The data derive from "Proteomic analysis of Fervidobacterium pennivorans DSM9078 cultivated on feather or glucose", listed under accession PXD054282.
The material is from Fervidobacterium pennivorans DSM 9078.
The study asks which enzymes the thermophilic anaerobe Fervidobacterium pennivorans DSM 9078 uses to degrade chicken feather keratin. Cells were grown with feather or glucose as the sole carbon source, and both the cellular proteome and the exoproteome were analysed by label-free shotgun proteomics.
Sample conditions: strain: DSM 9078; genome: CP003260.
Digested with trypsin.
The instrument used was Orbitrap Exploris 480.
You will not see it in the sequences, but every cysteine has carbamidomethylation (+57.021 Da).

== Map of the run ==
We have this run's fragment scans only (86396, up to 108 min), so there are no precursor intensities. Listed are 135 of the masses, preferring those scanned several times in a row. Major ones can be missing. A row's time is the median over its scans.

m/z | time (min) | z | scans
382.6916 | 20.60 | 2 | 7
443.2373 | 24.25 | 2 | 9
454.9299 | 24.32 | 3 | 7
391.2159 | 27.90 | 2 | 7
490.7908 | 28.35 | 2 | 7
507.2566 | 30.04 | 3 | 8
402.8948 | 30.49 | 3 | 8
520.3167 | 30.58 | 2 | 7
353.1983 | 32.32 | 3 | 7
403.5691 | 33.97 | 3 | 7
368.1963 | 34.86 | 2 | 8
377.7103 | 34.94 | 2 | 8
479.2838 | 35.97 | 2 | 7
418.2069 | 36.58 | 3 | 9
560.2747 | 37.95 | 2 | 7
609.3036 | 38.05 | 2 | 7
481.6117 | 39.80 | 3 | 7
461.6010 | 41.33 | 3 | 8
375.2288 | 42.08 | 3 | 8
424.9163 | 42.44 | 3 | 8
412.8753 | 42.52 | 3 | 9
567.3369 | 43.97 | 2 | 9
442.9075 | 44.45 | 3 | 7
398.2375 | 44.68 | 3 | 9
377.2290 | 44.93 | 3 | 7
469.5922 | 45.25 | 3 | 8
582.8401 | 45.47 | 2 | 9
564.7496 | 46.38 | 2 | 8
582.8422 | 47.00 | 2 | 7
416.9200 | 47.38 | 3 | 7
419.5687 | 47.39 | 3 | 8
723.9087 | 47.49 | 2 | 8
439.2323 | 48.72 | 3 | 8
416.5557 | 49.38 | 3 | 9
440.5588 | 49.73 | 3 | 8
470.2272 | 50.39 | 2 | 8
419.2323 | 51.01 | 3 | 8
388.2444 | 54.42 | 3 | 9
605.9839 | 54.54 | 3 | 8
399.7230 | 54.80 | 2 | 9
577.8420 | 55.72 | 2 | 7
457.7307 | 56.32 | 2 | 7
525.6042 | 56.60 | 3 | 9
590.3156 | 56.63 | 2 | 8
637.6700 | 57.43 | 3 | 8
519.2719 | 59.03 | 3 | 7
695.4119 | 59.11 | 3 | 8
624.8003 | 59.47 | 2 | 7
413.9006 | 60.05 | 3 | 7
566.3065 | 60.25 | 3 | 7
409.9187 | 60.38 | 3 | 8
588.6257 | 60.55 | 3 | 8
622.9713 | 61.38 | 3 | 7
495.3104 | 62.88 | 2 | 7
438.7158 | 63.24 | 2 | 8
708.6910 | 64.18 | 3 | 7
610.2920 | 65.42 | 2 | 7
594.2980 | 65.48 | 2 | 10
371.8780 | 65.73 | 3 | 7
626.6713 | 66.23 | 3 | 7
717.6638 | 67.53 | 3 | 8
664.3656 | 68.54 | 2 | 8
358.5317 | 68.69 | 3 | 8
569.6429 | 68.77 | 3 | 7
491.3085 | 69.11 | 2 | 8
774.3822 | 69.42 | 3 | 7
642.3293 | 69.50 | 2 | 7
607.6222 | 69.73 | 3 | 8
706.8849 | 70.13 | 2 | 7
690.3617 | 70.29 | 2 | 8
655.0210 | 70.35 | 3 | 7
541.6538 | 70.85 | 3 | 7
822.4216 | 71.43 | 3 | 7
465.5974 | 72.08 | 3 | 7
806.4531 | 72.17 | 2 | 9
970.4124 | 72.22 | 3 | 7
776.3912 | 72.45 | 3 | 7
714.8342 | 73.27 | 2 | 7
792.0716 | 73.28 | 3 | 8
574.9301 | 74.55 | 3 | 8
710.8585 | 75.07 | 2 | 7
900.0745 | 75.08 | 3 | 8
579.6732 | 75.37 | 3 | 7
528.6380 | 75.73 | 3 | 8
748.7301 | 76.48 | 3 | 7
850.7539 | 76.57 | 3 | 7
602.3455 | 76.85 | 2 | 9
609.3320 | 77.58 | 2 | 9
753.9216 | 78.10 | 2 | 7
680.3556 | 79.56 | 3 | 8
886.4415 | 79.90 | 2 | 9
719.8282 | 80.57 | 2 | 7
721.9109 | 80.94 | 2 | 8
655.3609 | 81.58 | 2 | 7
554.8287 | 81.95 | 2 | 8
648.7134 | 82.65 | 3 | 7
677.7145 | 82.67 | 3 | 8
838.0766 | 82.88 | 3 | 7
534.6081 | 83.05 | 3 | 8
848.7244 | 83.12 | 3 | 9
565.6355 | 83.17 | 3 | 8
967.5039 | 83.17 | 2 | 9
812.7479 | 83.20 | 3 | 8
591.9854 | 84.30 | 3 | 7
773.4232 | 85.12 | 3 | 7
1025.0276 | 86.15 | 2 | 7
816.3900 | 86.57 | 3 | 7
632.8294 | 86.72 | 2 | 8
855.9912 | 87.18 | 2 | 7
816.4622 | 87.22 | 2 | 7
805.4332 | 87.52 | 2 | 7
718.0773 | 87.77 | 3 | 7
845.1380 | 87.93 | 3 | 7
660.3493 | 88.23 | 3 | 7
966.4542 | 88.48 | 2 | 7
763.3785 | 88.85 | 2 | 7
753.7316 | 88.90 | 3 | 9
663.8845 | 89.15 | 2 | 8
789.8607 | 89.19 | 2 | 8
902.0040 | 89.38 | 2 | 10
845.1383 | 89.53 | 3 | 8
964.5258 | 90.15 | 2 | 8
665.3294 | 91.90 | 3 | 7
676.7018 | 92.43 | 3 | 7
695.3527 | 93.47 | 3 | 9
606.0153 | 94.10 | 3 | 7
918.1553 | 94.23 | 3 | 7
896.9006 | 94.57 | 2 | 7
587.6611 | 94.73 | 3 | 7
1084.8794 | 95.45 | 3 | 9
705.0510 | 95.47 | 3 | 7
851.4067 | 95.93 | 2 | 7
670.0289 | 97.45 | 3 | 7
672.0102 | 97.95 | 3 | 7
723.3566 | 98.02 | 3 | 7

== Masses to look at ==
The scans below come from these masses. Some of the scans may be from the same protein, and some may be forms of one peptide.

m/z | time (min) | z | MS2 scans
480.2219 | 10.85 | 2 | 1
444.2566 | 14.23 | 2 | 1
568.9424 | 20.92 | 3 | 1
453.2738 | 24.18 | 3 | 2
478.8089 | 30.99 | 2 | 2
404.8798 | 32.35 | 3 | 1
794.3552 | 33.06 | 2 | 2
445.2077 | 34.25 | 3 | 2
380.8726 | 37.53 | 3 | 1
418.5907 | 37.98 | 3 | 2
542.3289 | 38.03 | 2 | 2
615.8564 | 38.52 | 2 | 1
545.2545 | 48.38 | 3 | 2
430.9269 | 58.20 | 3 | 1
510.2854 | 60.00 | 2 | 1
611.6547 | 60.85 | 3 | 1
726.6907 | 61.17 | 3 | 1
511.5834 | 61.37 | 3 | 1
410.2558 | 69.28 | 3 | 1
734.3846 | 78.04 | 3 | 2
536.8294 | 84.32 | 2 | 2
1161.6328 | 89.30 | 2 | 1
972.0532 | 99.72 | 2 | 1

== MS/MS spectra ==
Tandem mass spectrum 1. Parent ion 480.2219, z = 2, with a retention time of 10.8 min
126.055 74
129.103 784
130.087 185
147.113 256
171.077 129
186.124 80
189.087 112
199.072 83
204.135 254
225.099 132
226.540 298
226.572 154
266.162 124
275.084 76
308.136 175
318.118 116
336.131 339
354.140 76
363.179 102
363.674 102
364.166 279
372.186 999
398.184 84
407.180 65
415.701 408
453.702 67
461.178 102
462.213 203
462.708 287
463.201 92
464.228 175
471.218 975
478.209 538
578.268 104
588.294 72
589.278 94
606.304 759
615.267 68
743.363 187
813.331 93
Interpretation: ESHKNCGK
Certainty: near certain
From: Histidine ammonia-lyase (Ferpe_0368, H9UAG5)
Peak labels: 147.113 -> y1 | 204.135 -> y2 | 364.166 -> y3 | 478.209 -> y4 | 606.304 -> y5 | 743.363 -> y6 | 372.186 -> y6 2+ | 415.701 -> y7 2+ | 354.140 -> b3 | 813.331 -> b7 | 129.103 -> y1-H2O | 130.087 -> y1-NH3 | 186.124 -> y2-H2O | 461.178 -> y4-NH3 | 589.278 -> y5-NH3 | 363.674 -> y6-NH3 2+ | 199.072 -> b2-H2O | 336.131 -> b3-H2O | 464.228 -> b4-H2O | 578.268 -> b5-H2O | 189.087 -> a2 | 471.218 -> precursor-H2O 2+ | 225.099 -> internal SH | 266.162 -> internal HK | 275.084 -> internal NC

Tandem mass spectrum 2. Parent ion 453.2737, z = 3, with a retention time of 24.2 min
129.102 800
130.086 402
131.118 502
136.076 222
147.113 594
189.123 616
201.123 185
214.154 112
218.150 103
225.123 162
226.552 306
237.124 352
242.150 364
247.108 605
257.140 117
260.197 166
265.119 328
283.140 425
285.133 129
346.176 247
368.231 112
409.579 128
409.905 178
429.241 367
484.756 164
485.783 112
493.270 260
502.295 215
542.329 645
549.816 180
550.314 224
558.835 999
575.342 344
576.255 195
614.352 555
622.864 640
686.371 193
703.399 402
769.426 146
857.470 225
Interpretation: IQLARPHPGQIK
Certainty: near certain
From: Histidine ammonia-lyase (Ferpe_0368, H9UAG5)
Peak labels: 147.113 -> y1 | 260.197 -> y2 | 542.329 -> y5 | 502.295 -> y9 2+ | 558.835 -> y10 2+ | 622.864 -> y11 2+ | 242.150 -> b2 | 485.783 -> b9 2+ | 549.816 -> b10 2+ | 129.102 -> y1-H2O | 130.086 -> y1-NH3 | 614.352 -> y11-NH3 2+ | 225.123 -> b2-NH3 | 214.154 -> a2 | 283.140 -> internal PGQ | 550.314 -> b10 2+ iso1

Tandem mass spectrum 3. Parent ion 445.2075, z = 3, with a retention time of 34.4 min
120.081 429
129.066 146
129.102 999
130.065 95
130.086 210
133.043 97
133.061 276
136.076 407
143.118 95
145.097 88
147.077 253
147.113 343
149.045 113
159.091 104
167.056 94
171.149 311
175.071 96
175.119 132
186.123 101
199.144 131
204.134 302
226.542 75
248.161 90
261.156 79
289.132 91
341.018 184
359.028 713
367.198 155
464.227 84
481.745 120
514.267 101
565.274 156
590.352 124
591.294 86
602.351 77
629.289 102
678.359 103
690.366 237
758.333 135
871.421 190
Interpretation: SSCKIEDFYGK
Certainty: near certain
From: Histidine ammonia-lyase (Ferpe_0368, H9UAG5)
Peak labels: 147.113 -> y1 | 204.134 -> y2 | 367.198 -> y3 | 514.267 -> y4 | 629.289 -> y5 | 758.333 -> y6 | 871.421 -> y7 | 175.071 -> b2 | 129.102 -> y1-H2O | 130.086 -> y1-NH3 | 186.123 -> y2-H2O | 147.077 -> a2 | 120.081 -> Imm-F | 133.043 -> Imm-C(cam) | 136.076 -> Imm-Y

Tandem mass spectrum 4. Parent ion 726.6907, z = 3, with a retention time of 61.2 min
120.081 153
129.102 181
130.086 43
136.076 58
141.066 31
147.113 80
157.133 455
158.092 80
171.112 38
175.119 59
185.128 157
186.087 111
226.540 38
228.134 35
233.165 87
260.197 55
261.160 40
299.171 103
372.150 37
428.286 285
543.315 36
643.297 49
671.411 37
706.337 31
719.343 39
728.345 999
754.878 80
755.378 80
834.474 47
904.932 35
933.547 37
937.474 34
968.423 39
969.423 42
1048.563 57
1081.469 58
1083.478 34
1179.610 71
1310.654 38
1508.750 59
Interpretation: none found

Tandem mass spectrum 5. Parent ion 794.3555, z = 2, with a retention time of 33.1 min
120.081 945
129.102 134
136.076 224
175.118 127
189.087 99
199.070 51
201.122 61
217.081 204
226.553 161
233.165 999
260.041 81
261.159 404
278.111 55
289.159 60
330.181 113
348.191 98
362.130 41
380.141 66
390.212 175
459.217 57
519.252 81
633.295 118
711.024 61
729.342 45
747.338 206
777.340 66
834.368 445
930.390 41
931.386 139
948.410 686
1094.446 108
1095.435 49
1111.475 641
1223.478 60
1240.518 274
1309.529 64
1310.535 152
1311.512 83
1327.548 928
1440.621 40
Interpretation: FLSEYNSNNETNR
Certainty: near certain
From: Uncharacterized protein (Ferpe_1948, H9UEQ4)
Peak labels: 175.118 -> y1 | 289.159 -> y2 | 390.212 -> y3 | 519.252 -> y4 | 633.295 -> y5 | 747.338 -> y6 | 834.368 -> y7 | 948.410 -> y8 | 1111.475 -> y9 | 1240.518 -> y10 | 1327.548 -> y11 | 1440.621 -> y12 | 261.159 -> b2 | 348.191 -> b3 | 931.386 -> y8-NH3 | 1094.446 -> y9-NH3 | 1309.529 -> y11-H2O | 330.181 -> b3-H2O | 233.165 -> a2 | 189.087 -> internal SE-CO | 199.070 -> internal SE-H2O | 201.122 -> internal LS | 217.081 -> internal SE | 278.111 -> internal YN | 120.081 -> Imm-F | 136.076 -> Imm-Y

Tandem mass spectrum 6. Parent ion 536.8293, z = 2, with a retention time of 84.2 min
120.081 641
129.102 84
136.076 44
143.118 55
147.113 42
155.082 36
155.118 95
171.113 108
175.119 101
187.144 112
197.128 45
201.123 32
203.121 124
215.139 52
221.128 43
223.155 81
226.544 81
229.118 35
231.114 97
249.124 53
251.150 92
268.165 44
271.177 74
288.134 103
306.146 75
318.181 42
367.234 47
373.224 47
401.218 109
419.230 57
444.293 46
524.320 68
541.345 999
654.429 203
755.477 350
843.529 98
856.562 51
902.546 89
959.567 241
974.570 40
Interpretation: LGFTLPGIVR
Certainty: near certain
From: Uncharacterized protein (Ferpe_1948, H9UEQ4)
Peak labels: 175.119 -> y1 | 444.293 -> y4 | 541.345 -> y5 | 271.177 -> y5 2+ | 654.429 -> y6 | 755.477 -> y7 | 902.546 -> y8 | 959.567 -> y9 | 171.113 -> b2 | 318.181 -> b3 | 419.230 -> b4 | 524.320 -> y5-NH3 | 401.218 -> b4-H2O | 143.118 -> a2 | 155.082 -> internal PG | 187.144 -> internal TL-CO | 197.128 -> internal TL-H2O | 215.139 -> internal TL | 221.128 -> internal FT-CO | 231.114 -> internal FT-H2O | 249.124 -> internal FT | 268.165 -> internal LPG | 288.134 -> internal GFT-H2O | 306.146 -> internal GFT | 367.234 -> internal PGIV | 120.081 -> Imm-F

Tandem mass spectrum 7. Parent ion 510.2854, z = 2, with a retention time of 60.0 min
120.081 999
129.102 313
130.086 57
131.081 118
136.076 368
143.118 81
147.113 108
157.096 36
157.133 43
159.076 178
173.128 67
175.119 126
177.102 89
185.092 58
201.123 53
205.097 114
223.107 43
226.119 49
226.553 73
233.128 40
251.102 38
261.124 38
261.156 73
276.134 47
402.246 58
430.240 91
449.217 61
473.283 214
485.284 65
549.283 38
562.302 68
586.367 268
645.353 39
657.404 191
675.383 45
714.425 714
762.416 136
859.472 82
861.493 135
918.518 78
Interpretation: TGFGALANIR
Certainty: near certain
From: Histidine ammonia-lyase (Ferpe_0368, H9UAG5)
Peak labels: 175.119 -> y1 | 402.246 -> y3 | 473.283 -> y4 | 586.367 -> y5 | 657.404 -> y6 | 714.425 -> y7 | 861.493 -> y8 | 918.518 -> y9 | 159.076 -> b2 | 131.081 -> a2 | 177.102 -> internal GF-CO | 205.097 -> internal GF | 276.134 -> internal FGA | 120.081 -> Imm-F

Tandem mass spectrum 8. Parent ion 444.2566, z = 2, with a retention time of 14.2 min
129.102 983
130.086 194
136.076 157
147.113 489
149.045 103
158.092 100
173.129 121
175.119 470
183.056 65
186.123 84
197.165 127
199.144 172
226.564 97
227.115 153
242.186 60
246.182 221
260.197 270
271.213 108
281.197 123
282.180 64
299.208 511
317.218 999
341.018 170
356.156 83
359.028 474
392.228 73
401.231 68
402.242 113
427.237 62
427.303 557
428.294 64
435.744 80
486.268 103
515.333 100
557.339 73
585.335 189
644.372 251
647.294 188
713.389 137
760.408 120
Interpretation: SREIVQR
Certainty: near certain
From: Histidine ammonia-lyase (Ferpe_0368, H9UAG5)
Peak labels: 175.119 -> y1 | 402.242 -> y3 | 515.333 -> y4 | 644.372 -> y5 | 486.268 -> b4 | 585.335 -> b5 | 713.389 -> b6 | 158.092 -> y1-NH3 | 392.228 -> y6-NH3 2+ | 227.115 -> b2-NH3 | 356.156 -> b3-NH3 | 557.339 -> a5 | 435.744 -> precursor-NH3 2+

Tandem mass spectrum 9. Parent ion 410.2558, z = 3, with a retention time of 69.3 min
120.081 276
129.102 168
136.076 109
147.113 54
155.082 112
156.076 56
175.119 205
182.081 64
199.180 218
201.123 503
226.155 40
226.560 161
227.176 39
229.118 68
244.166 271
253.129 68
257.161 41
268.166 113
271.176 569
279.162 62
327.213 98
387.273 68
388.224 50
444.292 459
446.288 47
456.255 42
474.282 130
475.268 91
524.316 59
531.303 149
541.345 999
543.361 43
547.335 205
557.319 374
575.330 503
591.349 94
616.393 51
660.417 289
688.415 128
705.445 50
Against scan 6, the neutral mass is about 156.10 Da heavier. The peaks in common include scan 6's y1, y4, y5 and y5 2+. Shifted by that mass: that scan's b2 to 327.213 (b3 here), b3 to 474.282 (b4 here), b4 to 575.330 (b5 here).
Interpretation: RLGFTLPGIVR
Certainty: near certain
From: Uncharacterized protein (Ferpe_1948, H9UEQ4)
Peak labels: 175.119 -> y1 | 387.273 -> y3 | 444.292 -> y4 | 541.345 -> y5 | 271.176 -> y5 2+ | 327.213 -> b3 | 474.282 -> b4 | 575.330 -> b5 | 688.415 -> b6 | 257.161 -> y2-NH3 | 524.316 -> y5-NH3 | 557.319 -> b5-H2O | 279.162 -> b5-H2O 2+ | 446.288 -> a4 | 547.335 -> a5 | 660.417 -> a6 | 155.082 -> internal PG | 268.166 -> internal LPG | 120.081 -> Imm-F

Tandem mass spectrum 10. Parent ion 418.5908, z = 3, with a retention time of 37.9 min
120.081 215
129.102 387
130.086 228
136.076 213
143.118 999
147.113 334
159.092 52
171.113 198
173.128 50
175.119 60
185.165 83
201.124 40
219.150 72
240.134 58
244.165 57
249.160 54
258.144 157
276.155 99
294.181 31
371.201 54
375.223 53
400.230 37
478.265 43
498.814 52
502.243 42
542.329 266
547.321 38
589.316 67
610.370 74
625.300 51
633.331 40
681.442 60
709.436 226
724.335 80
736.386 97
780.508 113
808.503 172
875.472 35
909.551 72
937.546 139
Interpretation: GLSGVRPIVVEK
Certainty: very likely
From: Histidine ammonia-lyase (Ferpe_0368, H9UAG5)
Peak labels: 147.113 -> y1 | 276.155 -> y2 | 375.223 -> y3 | 498.814 -> y9 2+ | 542.329 -> y10 2+ | 171.113 -> b2 | 258.144 -> b3 | 129.102 -> y1-H2O | 130.086 -> y1-NH3 | 240.134 -> b3-H2O | 143.118 -> a2 | 173.128 -> internal LS-CO | 201.124 -> internal LS | 400.230 -> internal SGVR

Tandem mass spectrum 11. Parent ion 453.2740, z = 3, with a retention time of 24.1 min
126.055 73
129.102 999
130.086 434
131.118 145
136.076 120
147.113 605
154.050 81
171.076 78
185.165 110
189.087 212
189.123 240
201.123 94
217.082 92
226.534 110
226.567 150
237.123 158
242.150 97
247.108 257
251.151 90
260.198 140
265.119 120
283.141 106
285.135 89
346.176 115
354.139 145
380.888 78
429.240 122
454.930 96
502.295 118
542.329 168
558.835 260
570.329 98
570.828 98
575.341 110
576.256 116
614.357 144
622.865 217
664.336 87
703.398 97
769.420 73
The same precursor as scan 2 and at about the same time. Shared peaks include that scan's b2, y1, y2, y5, y9 2+, y10 2+ and y11 2+.
Interpretation: IQLARPHPGQIK
Certainty: near certain
From: Histidine ammonia-lyase (Ferpe_0368, H9UAG5)
Peak labels: 147.113 -> y1 | 260.198 -> y2 | 542.329 -> y5 | 502.295 -> y9 2+ | 558.835 -> y10 2+ | 622.865 -> y11 2+ | 242.150 -> b2 | 129.102 -> y1-H2O | 130.086 -> y1-NH3 | 614.357 -> y11-NH3 2+ | 283.141 -> internal PGQ

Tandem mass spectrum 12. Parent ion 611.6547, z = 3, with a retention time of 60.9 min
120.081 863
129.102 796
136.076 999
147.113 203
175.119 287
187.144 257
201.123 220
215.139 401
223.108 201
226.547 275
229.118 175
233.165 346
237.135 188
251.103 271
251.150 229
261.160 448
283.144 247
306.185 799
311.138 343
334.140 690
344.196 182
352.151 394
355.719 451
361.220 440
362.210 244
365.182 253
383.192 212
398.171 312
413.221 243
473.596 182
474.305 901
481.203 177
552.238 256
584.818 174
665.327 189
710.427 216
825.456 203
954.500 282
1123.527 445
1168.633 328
Interpretation: IDGEHLTLEDVHLVSR
Certainty: near certain
From: Histidine ammonia-lyase (Ferpe_0368, H9UAG5)
Peak labels: 175.119 -> y1 | 361.220 -> y3 | 474.305 -> y4 | 306.185 -> y5 2+ | 710.427 -> y6 | 355.719 -> y6 2+ | 825.456 -> y7 | 954.500 -> y8 | 1168.633 -> y10 | 584.818 -> y10 2+ | 229.118 -> b2 | 552.238 -> b5 | 665.327 -> b6 | 1123.527 -> b10 | 344.196 -> y3-NH3 | 201.123 -> a2 | 481.203 -> internal EDVH

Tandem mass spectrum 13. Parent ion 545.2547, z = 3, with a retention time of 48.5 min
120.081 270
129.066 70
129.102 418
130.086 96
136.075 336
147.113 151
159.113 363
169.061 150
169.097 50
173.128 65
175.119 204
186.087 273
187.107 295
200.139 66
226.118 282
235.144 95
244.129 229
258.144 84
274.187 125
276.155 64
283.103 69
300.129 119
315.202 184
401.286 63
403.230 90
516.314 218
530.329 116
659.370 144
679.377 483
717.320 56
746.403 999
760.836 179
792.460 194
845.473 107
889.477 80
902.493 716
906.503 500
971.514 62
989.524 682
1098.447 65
Interpretation: LSEDRYFGENFEK
Certainty: very likely
From: Histidine ammonia-lyase (Ferpe_0368, H9UAG5)
Peak labels: 147.113 -> y1 | 276.155 -> y2 | 717.320 -> y11 2+ | 760.836 -> y12 2+ | 129.102 -> y1-H2O | 130.086 -> y1-NH3 | 258.144 -> y2-H2O | 173.128 -> a2 | 120.081 -> Imm-F | 136.075 -> Imm-Y
Likely co-fragmented peptide: VSGVSEELLR [z=2] - 175.119 -> y1 | 187.107 -> b2 | 244.129 -> b3 | 401.286 -> y3 | 530.329 -> y4 | 659.370 -> y5 | 746.403 -> y6 | 845.473 -> y7 | 902.493 -> y8 | 989.524 -> y9

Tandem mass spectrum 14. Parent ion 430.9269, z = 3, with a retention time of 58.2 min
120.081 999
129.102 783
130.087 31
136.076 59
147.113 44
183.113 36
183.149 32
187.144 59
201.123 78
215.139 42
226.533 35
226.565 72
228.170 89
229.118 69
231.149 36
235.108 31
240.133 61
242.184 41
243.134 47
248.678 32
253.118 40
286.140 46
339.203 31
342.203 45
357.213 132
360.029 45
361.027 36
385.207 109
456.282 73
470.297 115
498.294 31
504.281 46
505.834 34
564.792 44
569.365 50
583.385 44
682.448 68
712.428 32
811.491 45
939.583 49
Interpretation: VKEVILKEVFS
Certainty: near certain
From: Histidine ammonia-lyase (Ferpe_0368, H9UAG5)
Peak labels: 253.118 -> y2 | 228.170 -> b2 | 357.213 -> b3 | 456.282 -> b4 | 569.365 -> b5 | 682.448 -> b6 | 939.583 -> b8 | 470.297 -> b8 2+ | 235.108 -> y2-H2O | 339.203 -> b3-H2O | 201.123 -> internal EV-CO | 229.118 -> internal EV | 242.184 -> internal LK | 342.203 -> internal EVI | 504.281 -> internal KEVF | 120.081 -> Imm-F

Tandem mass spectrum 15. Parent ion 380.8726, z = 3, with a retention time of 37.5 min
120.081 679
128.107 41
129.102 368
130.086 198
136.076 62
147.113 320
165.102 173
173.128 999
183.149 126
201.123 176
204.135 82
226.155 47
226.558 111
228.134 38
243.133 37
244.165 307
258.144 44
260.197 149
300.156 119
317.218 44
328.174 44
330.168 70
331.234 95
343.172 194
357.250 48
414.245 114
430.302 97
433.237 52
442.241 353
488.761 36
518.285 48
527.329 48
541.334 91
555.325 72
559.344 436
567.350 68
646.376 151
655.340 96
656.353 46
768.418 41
Interpretation: FQPIHLEEK
Certainty: near certain
From: Histidine ammonia-lyase (Ferpe_0368, H9UAG5)
Peak labels: 147.113 -> y1 | 518.285 -> y4 | 655.340 -> y5 | 328.174 -> y5 2+ | 768.418 -> y6 | 433.237 -> b7 2+ | 129.102 -> y1-H2O | 130.086 -> y1-NH3 | 258.144 -> y2-H2O | 488.761 -> y8-NH3 2+ | 120.081 -> Imm-F

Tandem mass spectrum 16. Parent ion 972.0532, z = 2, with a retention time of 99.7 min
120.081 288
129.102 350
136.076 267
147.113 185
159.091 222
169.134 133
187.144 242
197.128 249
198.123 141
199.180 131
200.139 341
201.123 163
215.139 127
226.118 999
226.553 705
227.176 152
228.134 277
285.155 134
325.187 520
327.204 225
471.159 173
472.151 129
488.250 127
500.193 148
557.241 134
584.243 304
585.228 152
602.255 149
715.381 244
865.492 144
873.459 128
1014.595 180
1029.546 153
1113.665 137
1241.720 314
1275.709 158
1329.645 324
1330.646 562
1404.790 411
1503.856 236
Interpretation: TIPQVYGAVLDIIQWVK
Certainty: very likely
From: Histidine ammonia-lyase (Ferpe_0368, H9UAG5)
Peak labels: 147.113 -> y1 | 1014.595 -> y8 | 1113.665 -> y9 | 1241.720 -> y11 | 1404.790 -> y12 | 1503.856 -> y13 | 215.139 -> b2 | 129.102 -> y1-H2O | 197.128 -> b2-H2O | 187.144 -> a2 | 228.134 -> internal GAV | 325.187 -> internal PQV | 488.250 -> internal PQVY | 136.076 -> Imm-Y | 159.091 -> Imm-W

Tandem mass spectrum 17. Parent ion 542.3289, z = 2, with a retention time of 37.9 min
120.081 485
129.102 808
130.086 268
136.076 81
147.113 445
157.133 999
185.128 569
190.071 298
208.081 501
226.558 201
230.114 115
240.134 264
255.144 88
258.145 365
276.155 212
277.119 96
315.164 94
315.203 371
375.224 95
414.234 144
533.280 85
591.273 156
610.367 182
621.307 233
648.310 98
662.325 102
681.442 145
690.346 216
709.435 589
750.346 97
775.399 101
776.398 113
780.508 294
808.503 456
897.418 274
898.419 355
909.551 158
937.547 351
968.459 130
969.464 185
Compared with scan 10, the neutral mass is about 170.11 Da lighter. The peaks in common include that scan's y1, y2 and y3.
Interpretation: SGVRPIVVEK
Certainty: very likely
From: Histidine ammonia-lyase (Ferpe_0368, H9UAG5)
Peak labels: 147.113 -> y1 | 276.155 -> y2 | 375.224 -> y3 | 610.367 -> b6 | 709.435 -> b7 | 808.503 -> b8 | 937.547 -> b9 | 129.102 -> y1-H2O | 130.086 -> y1-NH3 | 258.145 -> y2-H2O | 681.442 -> a7 | 780.508 -> a8 | 909.551 -> a9

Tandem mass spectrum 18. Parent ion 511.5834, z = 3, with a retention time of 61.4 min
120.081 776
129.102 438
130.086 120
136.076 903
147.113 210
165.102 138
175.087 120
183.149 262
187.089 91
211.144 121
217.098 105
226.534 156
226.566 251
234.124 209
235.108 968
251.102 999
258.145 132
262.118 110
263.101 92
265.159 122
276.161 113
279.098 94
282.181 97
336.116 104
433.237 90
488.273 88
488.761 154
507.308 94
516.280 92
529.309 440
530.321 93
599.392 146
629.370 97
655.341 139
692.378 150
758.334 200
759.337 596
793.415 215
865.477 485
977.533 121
Interpretation: DYNFQPIHLEEK
Certainty: very likely
From: Histidine ammonia-lyase (Ferpe_0368, H9UAG5)
Peak labels: 147.113 -> y1 | 655.341 -> y5 | 865.477 -> y7 | 279.098 -> b2 | 129.102 -> y1-H2O | 130.086 -> y1-NH3 | 258.145 -> y2-H2O | 488.761 -> y8-NH3 2+ | 251.102 -> a2 | 183.149 -> internal PI-CO | 211.144 -> internal PI | 234.124 -> internal NF-CO | 262.118 -> internal NF | 120.081 -> Imm-F | 136.076 -> Imm-Y

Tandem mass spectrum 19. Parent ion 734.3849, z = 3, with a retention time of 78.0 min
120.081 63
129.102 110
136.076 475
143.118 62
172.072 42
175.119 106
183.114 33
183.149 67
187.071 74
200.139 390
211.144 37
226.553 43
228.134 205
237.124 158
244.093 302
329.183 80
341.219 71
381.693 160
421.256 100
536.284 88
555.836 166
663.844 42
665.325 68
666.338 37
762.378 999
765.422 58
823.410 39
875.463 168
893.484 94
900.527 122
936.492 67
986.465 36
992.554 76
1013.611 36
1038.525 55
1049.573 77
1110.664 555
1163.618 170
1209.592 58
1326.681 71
Interpretation: NIILSHSAGVGNYLPEDFVR
Certainty: near certain
From: Histidine ammonia-lyase (Ferpe_0368, H9UAG5)
Peak labels: 175.119 -> y1 | 421.256 -> y3 | 536.284 -> y4 | 665.325 -> y5 | 762.378 -> y6 | 381.693 -> y6 2+ | 875.463 -> y7 | 1038.525 -> y8 | 1209.592 -> y10 | 228.134 -> b2 | 341.219 -> b3 | 765.422 -> b7 | 893.484 -> b9 | 992.554 -> b10 | 1049.573 -> b11 | 1163.618 -> b12 | 1326.681 -> b13 | 663.844 -> b13 2+ | 200.139 -> a2 | 172.072 -> internal GN | 183.149 -> internal LP-CO | 211.144 -> internal LP | 120.081 -> Imm-F | 136.076 -> Imm-Y

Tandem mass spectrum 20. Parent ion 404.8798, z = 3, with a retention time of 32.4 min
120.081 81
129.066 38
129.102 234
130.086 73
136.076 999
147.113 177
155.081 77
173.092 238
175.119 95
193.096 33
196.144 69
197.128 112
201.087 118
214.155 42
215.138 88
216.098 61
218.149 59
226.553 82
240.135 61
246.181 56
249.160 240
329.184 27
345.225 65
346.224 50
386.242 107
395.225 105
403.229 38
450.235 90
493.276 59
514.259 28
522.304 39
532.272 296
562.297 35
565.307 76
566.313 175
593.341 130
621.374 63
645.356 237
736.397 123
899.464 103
Interpretation: AEIYDKFQAK
Certainty: near certain
From: Uncharacterized protein (Ferpe_1948, H9UEQ4)
Peak labels: 147.113 -> y1 | 218.149 -> y2 | 493.276 -> y4 | 621.374 -> y5 | 736.397 -> y6 | 899.464 -> y7 | 450.235 -> y7 2+ | 201.087 -> b2 | 129.102 -> y1-H2O | 130.086 -> y1-NH3 | 329.184 -> y3-NH3 | 562.297 -> y9-H2O 2+ | 173.092 -> a2 | 120.081 -> Imm-F | 136.076 -> Imm-Y

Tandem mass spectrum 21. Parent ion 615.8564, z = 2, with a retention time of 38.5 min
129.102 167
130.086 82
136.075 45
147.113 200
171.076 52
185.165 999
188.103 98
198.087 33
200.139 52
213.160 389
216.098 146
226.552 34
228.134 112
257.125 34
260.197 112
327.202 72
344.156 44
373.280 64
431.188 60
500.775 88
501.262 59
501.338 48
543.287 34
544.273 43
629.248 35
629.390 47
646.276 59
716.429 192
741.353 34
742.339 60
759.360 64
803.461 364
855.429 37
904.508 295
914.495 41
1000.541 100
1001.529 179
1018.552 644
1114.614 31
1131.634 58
Interpretation: VLNTSSQQILK
Certainty: near certain
From: Uncharacterized protein (Ferpe_1948, H9UEQ4)
Peak labels: 147.113 -> y1 | 260.197 -> y2 | 373.280 -> y3 | 501.338 -> y4 | 716.429 -> y6 | 803.461 -> y7 | 904.508 -> y8 | 1018.552 -> y9 | 1131.634 -> y10 | 213.160 -> b2 | 327.202 -> b3 | 129.102 -> y1-H2O | 130.086 -> y1-NH3 | 1000.541 -> y9-H2O | 1001.529 -> y9-NH3 | 500.775 -> y9-H2O 2+ | 501.262 -> y9-NH3 2+ | 1114.614 -> y10-NH3 | 185.165 -> a2 | 188.103 -> internal NT-CO | 198.087 -> internal NT-H2O | 200.139 -> internal LN-CO | 216.098 -> internal NT | 228.134 -> internal LN | 257.125 -> internal QQ | 344.156 -> internal SQQ | 431.188 -> internal SSQQ

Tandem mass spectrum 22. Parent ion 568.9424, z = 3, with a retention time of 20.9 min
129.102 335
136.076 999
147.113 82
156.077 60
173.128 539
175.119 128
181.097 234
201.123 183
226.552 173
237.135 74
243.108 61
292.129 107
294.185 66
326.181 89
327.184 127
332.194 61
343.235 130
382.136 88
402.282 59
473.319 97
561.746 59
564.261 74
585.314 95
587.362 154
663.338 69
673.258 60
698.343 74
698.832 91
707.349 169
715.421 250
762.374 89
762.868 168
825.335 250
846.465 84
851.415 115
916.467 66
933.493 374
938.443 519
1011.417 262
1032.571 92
Interpretation: YQEDHVSMGANAVRK
Certainty: near certain
From: Histidine ammonia-lyase (Ferpe_0368, H9UAG5)
Peak labels: 147.113 -> y1 | 402.282 -> y3 | 473.319 -> y4 | 587.362 -> y5 | 294.185 -> y5 2+ | 715.421 -> y7 | 846.465 -> y8 | 933.493 -> y9 | 1032.571 -> y10 | 585.314 -> y11 2+ | 707.349 -> y13 2+ | 292.129 -> b2 | 673.258 -> b5 | 129.102 -> y1-H2O | 916.467 -> y9-NH3 | 698.343 -> y13-H2O 2+ | 698.832 -> y13-NH3 2+ | 762.374 -> y14-H2O 2+ | 762.868 -> y14-NH3 2+ | 237.135 -> internal HV | 243.108 -> internal GAN | 382.136 -> internal EDH | 136.076 -> Imm-Y

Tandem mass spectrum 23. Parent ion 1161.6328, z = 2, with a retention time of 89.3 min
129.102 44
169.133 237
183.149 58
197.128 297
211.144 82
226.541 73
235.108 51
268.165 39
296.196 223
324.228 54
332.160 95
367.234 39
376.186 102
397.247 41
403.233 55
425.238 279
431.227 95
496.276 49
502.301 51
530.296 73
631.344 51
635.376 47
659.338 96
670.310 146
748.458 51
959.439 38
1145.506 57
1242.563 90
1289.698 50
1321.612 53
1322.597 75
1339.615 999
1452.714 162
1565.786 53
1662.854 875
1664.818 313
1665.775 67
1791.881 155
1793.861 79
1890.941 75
Interpretation: FLDVGKPIYGVNTGFGALANIR
Certainty: toss-up
From: Histidine ammonia-lyase (Ferpe_0368, H9UAG5), if the peptide is right
Peak labels: 1289.698 -> y13 | 376.186 -> b3
Likely co-fragmented peptide: YAPVVEPILPPGEYEEYSLR [z=2] - 235.108 -> b2 | 332.160 -> b3 | 431.227 -> b4 | 530.296 -> b5 | 659.338 -> b6 | 1145.506 -> y9 | 1242.563 -> y10 | 1339.615 -> y11 | 1565.786 -> y13 | 1791.881 -> y15 | 1890.941 -> y16

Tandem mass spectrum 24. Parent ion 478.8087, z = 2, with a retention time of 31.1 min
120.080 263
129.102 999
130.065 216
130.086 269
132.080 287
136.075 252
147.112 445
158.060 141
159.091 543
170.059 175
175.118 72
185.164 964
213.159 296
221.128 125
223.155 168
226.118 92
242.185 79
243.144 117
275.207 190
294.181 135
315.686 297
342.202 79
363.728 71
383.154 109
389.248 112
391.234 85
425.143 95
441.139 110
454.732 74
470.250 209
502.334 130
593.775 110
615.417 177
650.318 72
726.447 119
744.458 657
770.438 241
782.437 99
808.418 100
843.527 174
Interpretation: LVELLNKK
Certainty: near certain
From: Histidine ammonia-lyase (Ferpe_0368, H9UAG5)
Peak labels: 147.112 -> y1 | 275.207 -> y2 | 389.248 -> y3 | 502.334 -> y4 | 615.417 -> y5 | 744.458 -> y6 | 843.527 -> y7 | 213.159 -> b2 | 342.202 -> b3 | 129.102 -> y1-H2O | 130.086 -> y1-NH3 | 726.447 -> y6-H2O | 363.728 -> y6-H2O 2+ | 185.164 -> a2 | 243.144 -> internal NK

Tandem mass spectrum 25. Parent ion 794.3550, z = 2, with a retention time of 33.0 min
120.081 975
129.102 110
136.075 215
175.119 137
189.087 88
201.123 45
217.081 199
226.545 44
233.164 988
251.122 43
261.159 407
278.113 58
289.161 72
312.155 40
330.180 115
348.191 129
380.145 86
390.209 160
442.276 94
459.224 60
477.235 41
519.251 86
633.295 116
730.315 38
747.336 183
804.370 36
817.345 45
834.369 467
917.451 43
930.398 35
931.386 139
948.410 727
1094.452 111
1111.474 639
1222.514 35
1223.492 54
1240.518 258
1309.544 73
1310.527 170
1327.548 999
The same precursor as scan 5 and at about the same time. Recurring here: scan 5's y4, y5, y6, y7, y8, y9, y10 and y11.
Interpretation: FLSEYNSNNETNR
Certainty: near certain
From: Uncharacterized protein (Ferpe_1948, H9UEQ4)
Peak labels: 175.119 -> y1 | 289.161 -> y2 | 390.209 -> y3 | 519.251 -> y4 | 633.295 -> y5 | 747.336 -> y6 | 834.369 -> y7 | 948.410 -> y8 | 1111.474 -> y9 | 1240.518 -> y10 | 1327.548 -> y11 | 261.159 -> b2 | 348.191 -> b3 | 477.235 -> b4 | 730.315 -> y6-NH3 | 817.345 -> y7-NH3 | 930.398 -> y8-H2O | 931.386 -> y8-NH3 | 1094.452 -> y9-NH3 | 1222.514 -> y10-H2O | 1223.492 -> y10-NH3 | 1309.544 -> y11-H2O | 1310.527 -> y11-NH3 | 330.180 -> b3-H2O | 459.224 -> b4-H2O | 233.164 -> a2 | 189.087 -> internal SE-CO | 201.123 -> internal LS | 217.081 -> internal SE | 278.113 -> internal YN | 380.145 -> internal SEY | 120.081 -> Imm-F | 136.075 -> Imm-Y

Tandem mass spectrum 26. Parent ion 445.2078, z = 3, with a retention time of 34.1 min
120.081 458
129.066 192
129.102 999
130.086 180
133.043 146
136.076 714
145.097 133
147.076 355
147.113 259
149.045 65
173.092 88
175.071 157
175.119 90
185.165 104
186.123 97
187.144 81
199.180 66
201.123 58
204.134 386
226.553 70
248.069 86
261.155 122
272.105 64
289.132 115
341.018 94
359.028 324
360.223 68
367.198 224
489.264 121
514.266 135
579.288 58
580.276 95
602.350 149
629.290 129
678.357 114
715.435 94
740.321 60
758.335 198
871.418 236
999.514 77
Same precursor as scan 3 and at about the same time. Recurring here: scan 3's b2, y1, y2, y3, y4, y5, y6 and y7.
Interpretation: SSCKIEDFYGK
Certainty: near certain
From: Histidine ammonia-lyase (Ferpe_0368, H9UAG5)
Peak labels: 147.113 -> y1 | 204.134 -> y2 | 367.198 -> y3 | 514.266 -> y4 | 629.290 -> y5 | 758.335 -> y6 | 871.418 -> y7 | 999.514 -> y8 | 580.276 -> y9 2+ | 175.071 -> b2 | 129.102 -> y1-H2O | 130.086 -> y1-NH3 | 186.123 -> y2-H2O | 740.321 -> y6-H2O | 147.076 -> a2 | 248.069 -> internal SC | 289.132 -> internal CK | 120.081 -> Imm-F | 133.043 -> Imm-C(cam) | 136.076 -> Imm-Y
Likely co-fragmented peptide: ATLIEVNK [z=2] - 173.092 -> b2 | 261.155 -> y2 | 360.223 -> y3 | 489.264 -> y4 | 602.350 -> y5 | 715.435 -> y6

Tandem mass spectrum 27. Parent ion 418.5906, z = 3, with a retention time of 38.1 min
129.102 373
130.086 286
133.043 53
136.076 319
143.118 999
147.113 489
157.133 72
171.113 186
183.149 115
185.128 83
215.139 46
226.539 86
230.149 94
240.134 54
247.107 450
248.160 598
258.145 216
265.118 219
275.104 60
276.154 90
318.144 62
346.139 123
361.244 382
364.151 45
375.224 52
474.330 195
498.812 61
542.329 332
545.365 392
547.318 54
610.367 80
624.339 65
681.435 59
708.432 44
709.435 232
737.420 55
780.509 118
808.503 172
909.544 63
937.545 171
Same precursor as scan 10 and at about the same time. Shared peaks include that scan's b2, b3, y1, y2, y3, y9 2+ and y10 2+.
Interpretation: GLSGVRPIVVEK
Certainty: very likely
From: Histidine ammonia-lyase (Ferpe_0368, H9UAG5)
Peak labels: 147.113 -> y1 | 276.154 -> y2 | 375.224 -> y3 | 498.812 -> y9 2+ | 542.329 -> y10 2+ | 171.113 -> b2 | 258.145 -> b3 | 129.102 -> y1-H2O | 130.086 -> y1-NH3 | 240.134 -> b3-H2O | 143.118 -> a2 | 230.149 -> a3
Likely co-fragmented peptide: EYALITK [z=2] - 248.160 -> y2 | 361.244 -> y3 | 364.151 -> b3 | 474.330 -> y4 | 545.365 -> y5 | 708.432 -> y6

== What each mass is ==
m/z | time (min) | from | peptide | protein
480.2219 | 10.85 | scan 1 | ESHKNCGK | Histidine ammonia-lyase (H9UAG5)
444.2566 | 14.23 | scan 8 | SREIVQR | Histidine ammonia-lyase (H9UAG5)
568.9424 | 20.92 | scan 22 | YQEDHVSMGANAVRK | Histidine ammonia-lyase (H9UAG5)
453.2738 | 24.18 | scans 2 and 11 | IQLARPHPGQIK | Histidine ammonia-lyase (H9UAG5)
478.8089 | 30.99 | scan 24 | LVELLNKK | Histidine ammonia-lyase (H9UAG5)
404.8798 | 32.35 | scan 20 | AEIYDKFQAK | Uncharacterized protein (H9UEQ4)
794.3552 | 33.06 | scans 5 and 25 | FLSEYNSNNETNR | Uncharacterized protein (H9UEQ4)
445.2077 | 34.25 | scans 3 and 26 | SSCKIEDFYGK | Histidine ammonia-lyase (H9UAG5)
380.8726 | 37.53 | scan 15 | FQPIHLEEK | Histidine ammonia-lyase (H9UAG5)
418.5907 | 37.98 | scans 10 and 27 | GLSGVRPIVVEK | Histidine ammonia-lyase (H9UAG5)
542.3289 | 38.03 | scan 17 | SGVRPIVVEK | Histidine ammonia-lyase (H9UAG5)
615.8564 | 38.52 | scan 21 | VLNTSSQQILK | Uncharacterized protein (H9UEQ4)
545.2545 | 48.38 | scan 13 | LSEDRYFGENFEK | Histidine ammonia-lyase (H9UAG5)
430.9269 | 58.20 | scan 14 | VKEVILKEVFS | Histidine ammonia-lyase (H9UAG5)
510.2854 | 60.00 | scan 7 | TGFGALANIR | Histidine ammonia-lyase (H9UAG5)
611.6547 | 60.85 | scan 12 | IDGEHLTLEDVHLVSR | Histidine ammonia-lyase (H9UAG5)
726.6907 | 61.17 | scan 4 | not assigned | -
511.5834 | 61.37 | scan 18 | DYNFQPIHLEEK | Histidine ammonia-lyase (H9UAG5)
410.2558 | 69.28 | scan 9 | RLGFTLPGIVR | Uncharacterized protein (H9UEQ4)
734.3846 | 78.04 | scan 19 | NIILSHSAGVGNYLPEDFVR | Histidine ammonia-lyase (H9UAG5)
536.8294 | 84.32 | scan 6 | LGFTLPGIVR | Uncharacterized protein (H9UEQ4)
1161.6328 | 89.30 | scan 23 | FLDVGKPIYGVNTGFGALANIR (uncertain) | Histidine ammonia-lyase (H9UAG5), if the peptide is right
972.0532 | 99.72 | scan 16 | TIPQVYGAVLDIIQWVK | Histidine ammonia-lyase (H9UAG5)

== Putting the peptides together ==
- Scans 1, 2, 3, 7, 8, 10, 11, 12, 13, 14, 15, 16, 17, 18, 19, 22, 24, 26 and 27: 16 peptides of Histidine ammonia-lyase (Ferpe_0368, H9UAG5). These scans cover residues 14-29, 47-53, 66-75, 87-106, 119-138, 184-195, 247-258, 274-281, 290-306, 418-432, 463-473 and 478-501 of its 501 residues. Scan 23 may belong here too.
- Scans 5, 6, 9, 20, 21 and 25: 5 peptides of Uncharacterized protein (Ferpe_1948, H9UEQ4). These scans cover residues 220-229, 235-245 and 353-376 of its 432 residues.